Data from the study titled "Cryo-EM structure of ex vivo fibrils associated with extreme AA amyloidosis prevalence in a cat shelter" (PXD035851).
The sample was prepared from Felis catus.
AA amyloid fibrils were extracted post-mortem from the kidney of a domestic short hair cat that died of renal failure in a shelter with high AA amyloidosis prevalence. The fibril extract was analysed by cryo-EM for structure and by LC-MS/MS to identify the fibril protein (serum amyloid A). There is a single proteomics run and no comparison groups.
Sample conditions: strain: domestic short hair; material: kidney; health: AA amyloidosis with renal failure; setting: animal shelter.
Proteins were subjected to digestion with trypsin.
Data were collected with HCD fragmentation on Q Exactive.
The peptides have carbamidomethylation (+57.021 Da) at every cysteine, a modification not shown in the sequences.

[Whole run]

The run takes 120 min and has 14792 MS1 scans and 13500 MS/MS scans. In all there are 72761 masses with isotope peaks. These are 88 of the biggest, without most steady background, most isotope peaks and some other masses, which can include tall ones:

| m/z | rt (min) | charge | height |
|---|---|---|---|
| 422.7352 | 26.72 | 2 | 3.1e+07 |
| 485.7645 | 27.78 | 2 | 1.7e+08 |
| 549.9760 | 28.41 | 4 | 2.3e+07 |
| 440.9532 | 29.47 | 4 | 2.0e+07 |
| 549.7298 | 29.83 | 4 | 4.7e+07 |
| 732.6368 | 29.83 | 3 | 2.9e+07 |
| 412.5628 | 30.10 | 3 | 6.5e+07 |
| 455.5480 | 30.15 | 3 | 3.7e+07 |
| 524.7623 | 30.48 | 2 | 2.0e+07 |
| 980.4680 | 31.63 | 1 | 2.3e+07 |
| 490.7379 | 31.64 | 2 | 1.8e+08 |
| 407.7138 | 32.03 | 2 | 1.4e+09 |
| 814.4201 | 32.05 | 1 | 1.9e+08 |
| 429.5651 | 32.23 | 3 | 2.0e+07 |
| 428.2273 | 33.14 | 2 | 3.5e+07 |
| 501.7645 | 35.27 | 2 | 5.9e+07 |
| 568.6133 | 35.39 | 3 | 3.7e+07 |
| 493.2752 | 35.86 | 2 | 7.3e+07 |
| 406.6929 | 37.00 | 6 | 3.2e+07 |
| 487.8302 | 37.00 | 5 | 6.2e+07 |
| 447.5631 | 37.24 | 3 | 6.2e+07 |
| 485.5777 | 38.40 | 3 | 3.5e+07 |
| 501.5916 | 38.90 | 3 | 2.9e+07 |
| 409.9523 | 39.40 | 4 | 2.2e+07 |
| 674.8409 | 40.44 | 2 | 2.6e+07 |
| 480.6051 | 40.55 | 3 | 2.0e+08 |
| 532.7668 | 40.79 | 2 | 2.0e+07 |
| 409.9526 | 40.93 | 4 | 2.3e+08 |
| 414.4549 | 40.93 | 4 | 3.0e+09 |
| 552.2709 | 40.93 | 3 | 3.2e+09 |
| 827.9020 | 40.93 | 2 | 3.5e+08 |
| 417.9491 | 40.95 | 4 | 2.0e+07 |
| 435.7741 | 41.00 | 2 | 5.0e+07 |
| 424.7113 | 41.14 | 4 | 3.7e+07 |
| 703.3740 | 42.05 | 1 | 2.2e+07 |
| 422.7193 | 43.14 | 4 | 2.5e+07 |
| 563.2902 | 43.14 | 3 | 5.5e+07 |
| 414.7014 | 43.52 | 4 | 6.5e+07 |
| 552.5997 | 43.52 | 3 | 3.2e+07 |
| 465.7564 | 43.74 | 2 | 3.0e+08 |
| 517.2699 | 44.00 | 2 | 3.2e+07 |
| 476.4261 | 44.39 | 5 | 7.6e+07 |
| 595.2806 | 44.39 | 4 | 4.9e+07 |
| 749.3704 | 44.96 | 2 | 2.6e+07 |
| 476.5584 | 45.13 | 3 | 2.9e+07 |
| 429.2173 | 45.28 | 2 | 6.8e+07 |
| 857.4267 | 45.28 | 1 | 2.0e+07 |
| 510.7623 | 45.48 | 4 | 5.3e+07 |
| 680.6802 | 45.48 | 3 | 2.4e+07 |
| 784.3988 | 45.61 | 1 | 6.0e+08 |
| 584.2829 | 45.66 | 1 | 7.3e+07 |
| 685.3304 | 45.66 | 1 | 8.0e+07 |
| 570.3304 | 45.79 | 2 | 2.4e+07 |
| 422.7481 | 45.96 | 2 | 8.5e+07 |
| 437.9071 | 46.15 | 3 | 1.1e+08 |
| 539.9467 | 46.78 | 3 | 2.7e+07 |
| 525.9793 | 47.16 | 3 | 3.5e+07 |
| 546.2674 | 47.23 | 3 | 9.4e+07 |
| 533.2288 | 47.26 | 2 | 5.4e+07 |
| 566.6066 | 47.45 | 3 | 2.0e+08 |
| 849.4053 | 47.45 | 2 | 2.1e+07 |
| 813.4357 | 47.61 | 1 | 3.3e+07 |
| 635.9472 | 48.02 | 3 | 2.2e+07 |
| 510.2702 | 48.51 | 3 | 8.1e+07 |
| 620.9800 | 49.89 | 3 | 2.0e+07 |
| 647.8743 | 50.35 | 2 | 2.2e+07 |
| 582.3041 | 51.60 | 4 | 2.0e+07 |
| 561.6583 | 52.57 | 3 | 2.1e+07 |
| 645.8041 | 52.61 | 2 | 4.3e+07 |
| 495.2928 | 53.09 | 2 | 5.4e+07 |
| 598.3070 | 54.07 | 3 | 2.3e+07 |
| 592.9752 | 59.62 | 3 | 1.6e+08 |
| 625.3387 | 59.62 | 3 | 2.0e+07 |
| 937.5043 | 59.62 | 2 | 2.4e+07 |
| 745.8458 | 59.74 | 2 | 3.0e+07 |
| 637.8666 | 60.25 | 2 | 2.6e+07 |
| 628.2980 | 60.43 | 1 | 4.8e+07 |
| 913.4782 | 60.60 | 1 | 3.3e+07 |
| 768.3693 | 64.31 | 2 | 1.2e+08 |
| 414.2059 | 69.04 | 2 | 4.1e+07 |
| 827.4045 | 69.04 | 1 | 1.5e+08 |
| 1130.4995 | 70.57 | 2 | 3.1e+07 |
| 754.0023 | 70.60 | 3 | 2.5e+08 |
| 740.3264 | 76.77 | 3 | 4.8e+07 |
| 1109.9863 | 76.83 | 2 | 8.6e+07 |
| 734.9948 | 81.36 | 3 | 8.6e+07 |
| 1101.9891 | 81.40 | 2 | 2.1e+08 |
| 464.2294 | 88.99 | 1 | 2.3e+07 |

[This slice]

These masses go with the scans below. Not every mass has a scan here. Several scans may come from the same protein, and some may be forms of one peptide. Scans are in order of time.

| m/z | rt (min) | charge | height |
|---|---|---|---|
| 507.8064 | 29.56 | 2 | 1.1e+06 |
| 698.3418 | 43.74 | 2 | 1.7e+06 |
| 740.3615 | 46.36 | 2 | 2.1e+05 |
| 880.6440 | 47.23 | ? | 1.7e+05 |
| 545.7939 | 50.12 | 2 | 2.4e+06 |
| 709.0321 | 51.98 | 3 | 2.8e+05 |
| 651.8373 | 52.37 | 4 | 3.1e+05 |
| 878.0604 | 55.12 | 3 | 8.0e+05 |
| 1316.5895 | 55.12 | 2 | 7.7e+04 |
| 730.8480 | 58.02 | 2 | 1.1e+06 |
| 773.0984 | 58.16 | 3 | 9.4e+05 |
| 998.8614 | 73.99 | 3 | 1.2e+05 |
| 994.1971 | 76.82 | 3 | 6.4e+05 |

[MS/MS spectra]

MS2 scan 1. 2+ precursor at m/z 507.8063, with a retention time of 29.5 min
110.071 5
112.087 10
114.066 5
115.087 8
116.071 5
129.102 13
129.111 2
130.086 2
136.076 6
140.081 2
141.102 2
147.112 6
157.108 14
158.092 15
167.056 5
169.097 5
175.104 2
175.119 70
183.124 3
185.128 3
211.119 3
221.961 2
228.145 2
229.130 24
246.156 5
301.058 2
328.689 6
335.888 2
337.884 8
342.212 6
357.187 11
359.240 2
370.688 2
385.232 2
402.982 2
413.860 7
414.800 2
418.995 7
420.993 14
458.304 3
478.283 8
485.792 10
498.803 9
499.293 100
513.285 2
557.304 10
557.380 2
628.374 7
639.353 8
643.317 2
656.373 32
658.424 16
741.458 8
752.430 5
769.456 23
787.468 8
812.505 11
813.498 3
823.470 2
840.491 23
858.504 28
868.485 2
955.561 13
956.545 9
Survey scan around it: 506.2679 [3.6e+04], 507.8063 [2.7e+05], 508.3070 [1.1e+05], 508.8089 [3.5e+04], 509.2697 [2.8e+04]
Plausible peptides:
* RAETVVIAR, 0.99
Labelled peaks:
- precursor-NH3^2, 499.293
- y1, 175.119
- b6, 656.373
- y8, 858.504
- y2-NH3, 229.130
- b8, 840.491
- b7, 769.456
- y6, 658.424
- y1-NH3, 158.092
- y1-H2O, 157.108
- b3, 357.187
- imm(R-NH3), 112.087
- b5, 557.304
- precursor-H2O^2, 498.803
- y7, 787.468
- a7, 741.458
- a6, 628.374
- y3-NH3, 342.212
- b6^2, 328.689
- y2, 246.156
- b7-NH3, 752.430
- b2-NH3, 211.119
- y4, 458.304
- IA internal, 185.128
- y5, 557.380
- b2, 228.145
- y3, 359.240
- a1, 129.111
- b7^2, 385.232
- b8-NH3, 823.470

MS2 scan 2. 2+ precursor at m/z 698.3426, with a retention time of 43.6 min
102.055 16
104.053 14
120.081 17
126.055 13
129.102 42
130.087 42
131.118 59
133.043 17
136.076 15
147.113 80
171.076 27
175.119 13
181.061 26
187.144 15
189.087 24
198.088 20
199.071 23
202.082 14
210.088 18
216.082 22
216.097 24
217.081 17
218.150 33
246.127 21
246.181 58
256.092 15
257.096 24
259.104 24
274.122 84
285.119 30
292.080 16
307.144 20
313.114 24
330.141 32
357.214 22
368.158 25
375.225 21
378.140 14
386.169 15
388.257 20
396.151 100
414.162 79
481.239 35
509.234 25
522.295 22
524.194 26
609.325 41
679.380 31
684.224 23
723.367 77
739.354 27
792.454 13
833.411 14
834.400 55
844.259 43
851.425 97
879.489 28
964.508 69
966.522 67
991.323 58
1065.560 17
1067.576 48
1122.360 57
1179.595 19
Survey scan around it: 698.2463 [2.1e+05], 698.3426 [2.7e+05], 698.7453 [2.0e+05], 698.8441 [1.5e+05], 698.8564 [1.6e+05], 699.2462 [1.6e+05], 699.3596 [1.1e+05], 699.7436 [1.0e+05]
Plausible peptides:
* ESGGTLQNSFEVK, 0.99
Labelled peaks:
- y7, 851.425
- y1, 147.113
- b5-H2O, 414.162
- y6, 723.367
- y8, 964.508
- y2, 246.181
- y7-NH3, 834.400
- y1-H2O, 129.102
- y1-NH3, 130.087
- y5, 609.325
- QNS internal, 330.141
- b4-H2O, 313.114
- a2, 189.087
- GGT internal, 216.097
- b2-H2O, 199.071
- y3-H2O, 357.214
- y4, 522.295
- y3, 375.225
- GGT-H2O internal, 198.088
- y11, 1179.595
- imm(F), 120.081
- b2, 217.081
- y9, 1065.560
- a1, 102.055
- b3-H2O, 256.092
- y7-H2O, 833.411
- SGG internal, 202.082

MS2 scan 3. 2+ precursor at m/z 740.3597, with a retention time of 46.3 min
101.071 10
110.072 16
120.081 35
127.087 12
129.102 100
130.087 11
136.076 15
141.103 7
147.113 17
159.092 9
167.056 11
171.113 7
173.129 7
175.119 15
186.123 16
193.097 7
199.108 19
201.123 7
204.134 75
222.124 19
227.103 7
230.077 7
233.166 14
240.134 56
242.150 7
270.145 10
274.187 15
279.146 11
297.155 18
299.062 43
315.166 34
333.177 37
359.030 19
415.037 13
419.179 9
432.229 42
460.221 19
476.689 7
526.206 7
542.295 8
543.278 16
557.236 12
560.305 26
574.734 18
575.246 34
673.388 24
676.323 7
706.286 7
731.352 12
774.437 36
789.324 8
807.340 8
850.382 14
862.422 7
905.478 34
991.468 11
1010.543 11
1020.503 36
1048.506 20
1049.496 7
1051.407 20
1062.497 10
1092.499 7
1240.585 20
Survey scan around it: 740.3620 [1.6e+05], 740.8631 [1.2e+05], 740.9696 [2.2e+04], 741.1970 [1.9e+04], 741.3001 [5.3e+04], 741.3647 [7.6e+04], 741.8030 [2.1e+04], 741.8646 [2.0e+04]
Plausible peptides:
* [Gln->pyro-Glu]-QKGYDMTIQVEGK, 0.99
Labelled peaks:
- y1-H2O, 129.102
- y2, 204.134
- b2, 240.134
- y3, 333.177
- y9, 1020.503
- y7, 774.437
- b5, 575.246
- y8, 905.478
- y3-H2O, 315.166
- y5, 560.305
- y6, 673.388
- y11, 1240.585
- b4, 460.221
- b2-H2O, 222.124
- b3, 297.155
- y1, 147.113
- y2-H2O, 186.123
- y5-NH3, 543.278
- imm(Y), 136.076
- b5-H2O, 557.236
- precursor-H2O^2, 731.352
- b3-H2O, 279.146
- y1-NH3, 130.087
- imm(Q), 101.071
- y5-H2O, 542.295
- b7, 807.340
- b7-H2O, 789.324
- IQ internal, 242.150
- b6, 706.286

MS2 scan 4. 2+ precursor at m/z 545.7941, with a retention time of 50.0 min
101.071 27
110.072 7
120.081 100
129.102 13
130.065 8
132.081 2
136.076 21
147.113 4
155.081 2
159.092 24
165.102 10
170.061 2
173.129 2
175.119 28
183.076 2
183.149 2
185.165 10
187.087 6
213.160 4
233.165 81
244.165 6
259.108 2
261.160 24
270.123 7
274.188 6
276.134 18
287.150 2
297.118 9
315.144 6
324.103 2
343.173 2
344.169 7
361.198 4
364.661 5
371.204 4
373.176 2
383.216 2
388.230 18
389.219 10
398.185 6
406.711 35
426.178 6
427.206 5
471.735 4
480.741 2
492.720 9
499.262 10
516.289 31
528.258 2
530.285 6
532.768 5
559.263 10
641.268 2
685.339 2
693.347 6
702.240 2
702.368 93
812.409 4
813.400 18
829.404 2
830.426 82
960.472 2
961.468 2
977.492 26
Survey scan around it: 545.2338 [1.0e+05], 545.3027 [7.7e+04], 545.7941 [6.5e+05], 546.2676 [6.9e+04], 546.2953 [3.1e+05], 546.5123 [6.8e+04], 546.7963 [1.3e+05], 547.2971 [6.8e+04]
Plausible peptides:
* IFQWQNVR, 0.99
Labelled peaks:
- imm(F), 120.081
- y5, 702.368
- y6, 830.426
- a2, 233.165
- y4, 516.289
- y1, 175.119
- imm(Q), 101.071
- y7, 977.492
- imm(W), 159.092
- b2, 261.160
- FQ internal, 276.134
- y3, 388.230
- y6-NH3, 813.400
- y4-NH3, 499.262
- b3, 389.219
- y2, 274.188
- QW internal, 315.144
- b3-H2O, 371.204
- QW-CO internal, 287.150
- y7-NH3 M+1, 961.468
- y7-NH3^2, 480.741
- y5-NH3^2, 343.173
- WQNV internal, 528.258
- y7-NH3, 960.472
- b5-H2O, 685.339

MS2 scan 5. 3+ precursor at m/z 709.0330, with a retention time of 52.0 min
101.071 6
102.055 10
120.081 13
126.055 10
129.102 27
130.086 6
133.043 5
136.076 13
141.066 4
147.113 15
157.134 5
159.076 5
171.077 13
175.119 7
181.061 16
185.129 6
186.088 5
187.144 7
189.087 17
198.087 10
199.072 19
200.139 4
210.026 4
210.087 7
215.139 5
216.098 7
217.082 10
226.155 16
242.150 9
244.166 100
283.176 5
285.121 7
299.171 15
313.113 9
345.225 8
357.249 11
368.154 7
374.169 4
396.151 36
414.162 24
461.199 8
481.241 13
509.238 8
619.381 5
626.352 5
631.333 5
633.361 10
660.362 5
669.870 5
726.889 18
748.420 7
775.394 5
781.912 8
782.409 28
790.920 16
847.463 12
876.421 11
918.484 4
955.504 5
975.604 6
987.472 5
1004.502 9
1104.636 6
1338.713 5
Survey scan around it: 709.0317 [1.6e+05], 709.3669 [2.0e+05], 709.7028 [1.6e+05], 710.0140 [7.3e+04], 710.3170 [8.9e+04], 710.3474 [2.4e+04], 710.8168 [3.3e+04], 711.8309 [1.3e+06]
Against scan 2, the neutral mass is about 729.41 Da heavier. Recurring here: scan 2's b2 and y1. Moved by the same mass: scan 2's y3 to 1104.636 (y9 here).
Plausible peptides:
* ESGGTLQNSFEVKEYVLPK, 0.99
Labelled peaks:
- y2, 244.166
- y13-NH3^2, 782.409
- y1-H2O, 129.102
- b5-H2O, 414.162
- b2-H2O, 199.072
- y12^2, 726.889
- a2, 189.087
- y2-H2O, 226.155
- y13^2, 790.920
- y1, 147.113
- imm(F), 120.081
- imm(Y), 136.076
- y14^2, 847.463
- y3, 357.249
- GGT-H2O internal, 198.087
- a1, 102.055
- b2, 217.082
- b4-H2O, 313.113
- LQ internal, 242.150
- y13-H2O^2, 781.912
- y6, 748.420
- TL-CO internal, 187.144
- GGT internal, 216.098
- y9, 1104.636
- imm(Q), 101.071
- y1-NH3, 130.086
- y11^2, 669.870
- y5, 619.381
- TL internal, 215.139
- GT internal, 159.076
- y10^2, 626.352
- GT-H2O internal, 141.066

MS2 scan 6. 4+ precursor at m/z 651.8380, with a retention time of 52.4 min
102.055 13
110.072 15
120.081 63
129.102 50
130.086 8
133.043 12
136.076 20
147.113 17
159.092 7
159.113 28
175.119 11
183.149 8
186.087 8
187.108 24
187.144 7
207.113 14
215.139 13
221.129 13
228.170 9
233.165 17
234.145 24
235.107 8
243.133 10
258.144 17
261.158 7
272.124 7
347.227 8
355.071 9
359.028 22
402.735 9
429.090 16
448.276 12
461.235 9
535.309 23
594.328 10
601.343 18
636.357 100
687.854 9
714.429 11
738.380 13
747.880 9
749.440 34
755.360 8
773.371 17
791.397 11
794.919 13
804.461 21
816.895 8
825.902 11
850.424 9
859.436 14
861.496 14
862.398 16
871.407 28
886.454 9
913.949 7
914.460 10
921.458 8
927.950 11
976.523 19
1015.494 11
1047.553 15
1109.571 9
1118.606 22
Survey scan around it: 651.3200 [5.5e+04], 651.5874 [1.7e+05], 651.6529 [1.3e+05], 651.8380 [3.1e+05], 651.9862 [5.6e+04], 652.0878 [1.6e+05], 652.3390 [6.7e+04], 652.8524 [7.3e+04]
Plausible peptides:
* VKEEGTELELTGHASCIITSTLSK as its M+1 isotope, 0.99
Labelled peaks:
- y6, 636.357
- y1-H2O, 129.102
- y7, 749.440
- b16^2, 871.407
- y2, 234.145
- y5, 535.309
- KE internal, 258.144
- y1, 147.113
- b7, 773.371
- b16-H2O^2, 862.398
- imm(H), 110.072
- y16^2, 859.436
- y15^2, 794.919
- y14^2, 738.380
- LT internal, 215.139
- imm(E), 102.055
- imm(C(cam)), 133.043
- y4, 448.276
- b9, 1015.494
- b17^2, 927.950
- b15^2, 791.397
- EL internal, 243.133
- b8, 886.454
- y13^2, 687.854
- b14^2, 747.880
- b2, 228.170
- y1-NH3, 130.086
- y3, 347.227
- b7-H2O, 755.360
- LT-CO internal, 187.144

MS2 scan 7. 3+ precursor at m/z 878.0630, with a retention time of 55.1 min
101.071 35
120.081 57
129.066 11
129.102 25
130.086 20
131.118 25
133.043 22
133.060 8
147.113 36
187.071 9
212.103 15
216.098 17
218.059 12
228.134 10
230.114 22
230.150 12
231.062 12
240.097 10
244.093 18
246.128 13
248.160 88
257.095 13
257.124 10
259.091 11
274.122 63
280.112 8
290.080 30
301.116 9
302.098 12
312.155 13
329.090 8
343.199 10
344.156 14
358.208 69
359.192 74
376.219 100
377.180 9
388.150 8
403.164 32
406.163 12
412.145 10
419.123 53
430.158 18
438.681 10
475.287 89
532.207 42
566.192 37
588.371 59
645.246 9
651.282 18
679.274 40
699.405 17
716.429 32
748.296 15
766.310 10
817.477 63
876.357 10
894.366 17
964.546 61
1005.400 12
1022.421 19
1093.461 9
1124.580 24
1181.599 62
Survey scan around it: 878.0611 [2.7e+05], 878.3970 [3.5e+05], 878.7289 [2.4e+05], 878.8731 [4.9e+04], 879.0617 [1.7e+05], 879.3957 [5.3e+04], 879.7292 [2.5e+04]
Plausible peptides:
* ICEEFSQQADDQGCFTQLVQTK, 0.99
Labelled peaks:
- y3, 376.219
- y4, 475.287
- y2, 248.160
- y3-NH3, 359.192
- y3-H2O, 358.208
- b2, 274.122
- y7, 817.477
- y10, 1181.599
- y8, 964.546
- y5, 588.371
- imm(F), 120.081
- CEE internal, 419.123
- b4, 532.207
- b5, 679.274
- CEEF internal, 566.192
- y1, 147.113
- imm(Q), 101.071
- y6, 716.429
- b3, 403.164
- CE internal, 290.080
- y1-H2O, 129.102
- y9, 1124.580
- imm(C(cam)), 133.043
- TQ internal, 230.114
- y1-NH3, 130.086
- b8, 1022.421
- a5, 651.282
- QADD internal, 430.158
- DQ internal, 244.093
- y6-NH3, 699.405
- SQ internal, 216.098
- b7, 894.366
- TQ-H2O internal, 212.103
- b6-H2O, 748.296
- SQQ internal, 344.156
- a2, 246.128
- EEF internal, 406.163
- y2-H2O, 230.150
- DD internal, 231.062
- GC internal, 218.059
- ADD internal, 302.098
- b8-NH3, 1005.400
- EE internal, 259.091
- QQ internal, 257.124
- VQ internal, 228.134
- b7-H2O, 876.357
- b6, 766.310
- TQL internal, 343.199
- AD internal, 187.071
- FTQ internal, 377.180
- b9, 1093.461
- DQG internal, 301.116
- EEF-H2O internal, 388.150

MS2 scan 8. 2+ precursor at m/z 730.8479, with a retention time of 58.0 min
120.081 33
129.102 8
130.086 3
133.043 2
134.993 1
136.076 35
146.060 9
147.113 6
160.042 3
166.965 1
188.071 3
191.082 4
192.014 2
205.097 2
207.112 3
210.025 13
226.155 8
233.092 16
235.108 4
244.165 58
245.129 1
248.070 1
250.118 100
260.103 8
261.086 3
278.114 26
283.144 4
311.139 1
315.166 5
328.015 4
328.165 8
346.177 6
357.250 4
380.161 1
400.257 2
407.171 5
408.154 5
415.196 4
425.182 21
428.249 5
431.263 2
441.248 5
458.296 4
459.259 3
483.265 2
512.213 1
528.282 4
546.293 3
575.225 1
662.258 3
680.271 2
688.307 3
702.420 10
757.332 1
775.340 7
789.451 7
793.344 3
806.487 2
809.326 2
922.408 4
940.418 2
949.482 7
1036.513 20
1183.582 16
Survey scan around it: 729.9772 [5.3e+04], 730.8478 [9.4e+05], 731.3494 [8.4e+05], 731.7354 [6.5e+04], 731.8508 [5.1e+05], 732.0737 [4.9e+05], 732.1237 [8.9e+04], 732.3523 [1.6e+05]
Plausible peptides:
* NYFSCSPFTIPK, 0.99
Labelled peaks:
- a2, 250.118
- y2, 244.165
- imm(Y), 136.076
- imm(F), 120.081
- b2, 278.114
- b3, 425.182
- y9, 1036.513
- y10, 1183.582
- y6, 702.420
- y1-H2O, 129.102
- b2-H2O, 260.103
- PFT-H2O internal, 328.165
- y2-H2O, 226.155
- y7, 789.451
- y8, 949.482
- y1, 147.113
- PFT internal, 346.177
- b3-NH3, 408.154
- b3-H2O, 407.171
- y3, 357.250
- y4, 458.296
- YF-CO internal, 283.144
- FS internal, 235.108
- FS-CO internal, 207.112
- PFTI internal, 459.259
- b2-NH3, 261.086
- y1-NH3, 130.086
- imm(C(cam)), 133.043
- SC internal, 248.070
- YF internal, 311.139
- PF internal, 245.129
- b4, 512.213

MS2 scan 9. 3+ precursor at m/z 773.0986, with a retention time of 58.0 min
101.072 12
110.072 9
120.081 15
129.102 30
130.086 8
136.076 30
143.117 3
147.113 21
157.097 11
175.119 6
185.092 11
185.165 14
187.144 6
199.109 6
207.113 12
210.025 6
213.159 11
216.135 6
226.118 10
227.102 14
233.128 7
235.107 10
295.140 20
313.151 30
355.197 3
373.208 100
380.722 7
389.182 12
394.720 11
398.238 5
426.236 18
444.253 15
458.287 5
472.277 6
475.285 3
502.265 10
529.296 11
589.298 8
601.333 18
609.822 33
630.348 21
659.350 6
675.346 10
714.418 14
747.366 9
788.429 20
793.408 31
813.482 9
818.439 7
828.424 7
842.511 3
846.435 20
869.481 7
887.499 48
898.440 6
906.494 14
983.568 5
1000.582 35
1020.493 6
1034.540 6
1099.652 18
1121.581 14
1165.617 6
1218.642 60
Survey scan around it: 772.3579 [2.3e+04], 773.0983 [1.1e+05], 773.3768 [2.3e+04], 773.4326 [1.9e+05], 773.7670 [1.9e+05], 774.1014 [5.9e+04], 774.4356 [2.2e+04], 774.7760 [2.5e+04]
Plausible peptides:
* ASKPQYLVLVPSQLYTGVPEK, 0.99
Labelled peaks:
- y3, 373.208
- y11, 1218.642
- b8, 887.499
- b9, 1000.582
- y11^2, 609.822
- y7, 793.408
- y1-H2O, 129.102
- imm(Y), 136.076
- PSQ internal, 313.151
- y6, 630.348
- y1, 147.113
- b7, 788.429
- PSQ-H2O internal, 295.140
- PQYLV internal, 601.333
- b10, 1099.652
- PSQL internal, 426.236
- b8^2, 444.253
- y8, 906.494
- PQYLVL internal, 714.418
- PE internal, 227.102
- LV-CO internal, 185.165
- y10, 1121.581
- PQY internal, 389.182
- imm(Q), 101.072
- b7^2, 394.720
- y5, 529.296
- LV internal, 213.159
- PS internal, 185.092
- GV internal, 157.097
- b6, 675.346
- PQ internal, 226.118
- PQYL internal, 502.265
- PSQLY internal, 589.298
- y1-NH3, 130.086
- b8-H2O, 869.481
- y12^2, 659.350
- y4, 472.277
- SK internal, 216.135
- PE-CO internal, 199.109
- y3-H2O, 355.197

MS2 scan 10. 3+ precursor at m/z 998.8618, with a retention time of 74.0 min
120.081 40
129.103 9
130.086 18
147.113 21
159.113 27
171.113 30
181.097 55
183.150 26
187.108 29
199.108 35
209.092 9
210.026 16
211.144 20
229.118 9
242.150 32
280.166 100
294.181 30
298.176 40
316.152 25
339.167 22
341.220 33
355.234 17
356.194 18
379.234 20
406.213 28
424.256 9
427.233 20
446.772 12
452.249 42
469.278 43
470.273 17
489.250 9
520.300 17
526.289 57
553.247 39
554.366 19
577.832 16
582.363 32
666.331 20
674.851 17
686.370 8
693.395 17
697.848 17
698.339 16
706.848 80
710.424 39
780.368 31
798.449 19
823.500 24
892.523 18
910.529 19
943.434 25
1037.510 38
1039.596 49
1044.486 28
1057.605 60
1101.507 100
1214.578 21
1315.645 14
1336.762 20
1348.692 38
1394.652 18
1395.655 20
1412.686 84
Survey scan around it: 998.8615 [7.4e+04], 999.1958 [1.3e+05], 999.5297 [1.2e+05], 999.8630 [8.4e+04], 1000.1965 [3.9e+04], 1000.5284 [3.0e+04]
Plausible peptides:
* LQGGLIQLSFPLSVEPTLGTYNIM[Oxidation]MQK, 0.95
Labelled peaks:
- PLS-H2O internal, 280.166
- y9, 1101.507
- y12, 1412.686
- y12^2, 706.848
- b10, 1057.605
- PLSVE internal, 526.289
- PT-H2O internal, 181.097
- b10-H2O, 1039.596
- b5, 469.278
- b5-NH3, 452.249
- imm(F), 120.081
- PLS internal, 298.176
- y4, 553.247
- b7, 710.424
- y9-CH4SO, 1037.510
- y24^2, 1348.692
- PT internal, 199.108
- GGLI internal, 341.220
- b6, 582.363
- b2, 242.150
- y6, 780.368
- GL internal, 171.113
- SV internal, 187.108
- y3, 406.213
- y8, 1044.486
- SV-CO internal, 159.113
- PL-CO internal, 183.150
- y7, 943.434
- SVE internal, 316.152
- b8, 823.500
- b4-NH3, 339.167
- y10, 1214.578
- y1, 147.113
- PL internal, 211.144
- y5, 666.331
- b13-H2O, 1336.762
- y12-NH3, 1395.655
- b9, 910.529
- a6, 554.366
- b4, 356.194
- b9-H2O, 892.523
- y1-NH3, 130.086
- y12-CH4SO^2, 674.851
- b7-NH3, 693.395
- LIQ internal, 355.234
- y12-H2O^2, 697.848
- y12-NH3^2, 698.339
- y11, 1315.645
- VE internal, 229.118
- y4-CH4SO, 489.250
- y1-H2O, 129.103

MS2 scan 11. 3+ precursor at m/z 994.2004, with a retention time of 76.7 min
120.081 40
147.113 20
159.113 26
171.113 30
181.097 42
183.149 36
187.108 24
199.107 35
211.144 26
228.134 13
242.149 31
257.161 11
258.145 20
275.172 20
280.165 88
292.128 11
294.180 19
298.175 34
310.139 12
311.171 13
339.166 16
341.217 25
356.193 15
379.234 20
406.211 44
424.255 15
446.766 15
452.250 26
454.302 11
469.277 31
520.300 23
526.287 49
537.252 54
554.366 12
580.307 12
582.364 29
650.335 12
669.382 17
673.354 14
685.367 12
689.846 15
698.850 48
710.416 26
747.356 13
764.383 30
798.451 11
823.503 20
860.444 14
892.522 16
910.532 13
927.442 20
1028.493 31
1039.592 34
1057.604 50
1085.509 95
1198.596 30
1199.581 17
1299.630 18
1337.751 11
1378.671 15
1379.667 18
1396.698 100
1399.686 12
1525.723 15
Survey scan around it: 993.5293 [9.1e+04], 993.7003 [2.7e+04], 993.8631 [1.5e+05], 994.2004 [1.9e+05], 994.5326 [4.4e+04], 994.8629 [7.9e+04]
Plausible peptides:
* LQGGLIQLSFPLSVEPTLGTYNIMMQK as its M+2 isotope, 0.99
Labelled peaks:
- y12, 1396.698
- y9, 1085.509
- PLS-H2O internal, 280.165
- y4, 537.252
- b10, 1057.604
- PLSVE internal, 526.287
- y12^2, 698.850
- y3, 406.211
- PT-H2O internal, 181.097
- imm(F), 120.081
- PL-CO internal, 183.149
- PT internal, 199.107
- PLS internal, 298.175
- b10-H2O, 1039.592
- b2, 242.149
- b5, 469.277
- y8, 1028.493
- GL internal, 171.113
- y6, 764.383
- y10, 1198.596
- b6, 582.364
- b7, 710.416
- SV-CO internal, 159.113
- b5-NH3, 452.250
- PL internal, 211.144
- GGLI internal, 341.217
- SV internal, 187.108
- y1, 147.113
- y2-NH3, 258.145
- y7, 927.442
- y2, 275.172
- b8, 823.503
- y11, 1299.630
- y12-NH3, 1379.667
- b4-NH3, 339.166
- b9-H2O, 892.522
- y12-H2O^2, 689.846
- b4, 356.193
- b9, 910.532
- NI internal, 228.134
- y6-NH3, 747.356
- a6, 554.366
- y5, 650.335
- y2-H2O, 257.161
- b13-NH3, 1337.751

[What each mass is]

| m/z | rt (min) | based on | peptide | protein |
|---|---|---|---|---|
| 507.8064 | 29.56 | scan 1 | RAETVVIAR | PZP |
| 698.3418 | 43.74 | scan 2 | ESGGTLQNSFEVK | PZP |
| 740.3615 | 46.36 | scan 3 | [Gln->pyro-Glu]-QKGYDMTIQVEGK | PZP |
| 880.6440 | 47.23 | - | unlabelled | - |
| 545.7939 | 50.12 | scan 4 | IFQWQNVR | PZP |
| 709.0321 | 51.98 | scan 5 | ESGGTLQNSFEVKEYVLPK | PZP |
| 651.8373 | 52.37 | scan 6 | VKEEGTELELTGHASCIITSTLSK as its M+1 isotope | PZP |
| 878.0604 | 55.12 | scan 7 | ICEEFSQQADDQGCFTQLVQTK | PZP |
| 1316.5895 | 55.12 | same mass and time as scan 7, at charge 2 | ICEEFSQQADDQGCFTQLVQTK | PZP |
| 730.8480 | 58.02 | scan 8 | NYFSCSPFTIPK | PZP |
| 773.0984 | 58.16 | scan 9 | ASKPQYLVLVPSQLYTGVPEK | PZP |
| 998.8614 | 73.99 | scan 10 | LQGGLIQLSFPLSVEPTLGTYNIM[Oxidation]MQK | PZP |
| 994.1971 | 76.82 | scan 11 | LQGGLIQLSFPLSVEPTLGTYNIMMQK as its M+2 isotope | PZP |

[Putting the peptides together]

- Scans 1, 2, 3, 4, 5, 6, 7, 8, 9, 10 and 11: 10 peptides of Pregnancy zone protein-like (PZP, A0ABI7YCX2). These scans cover residues 25-45, 81-92, 121-129, 172-225, 284-305 and 311-347 of its 1485 residues.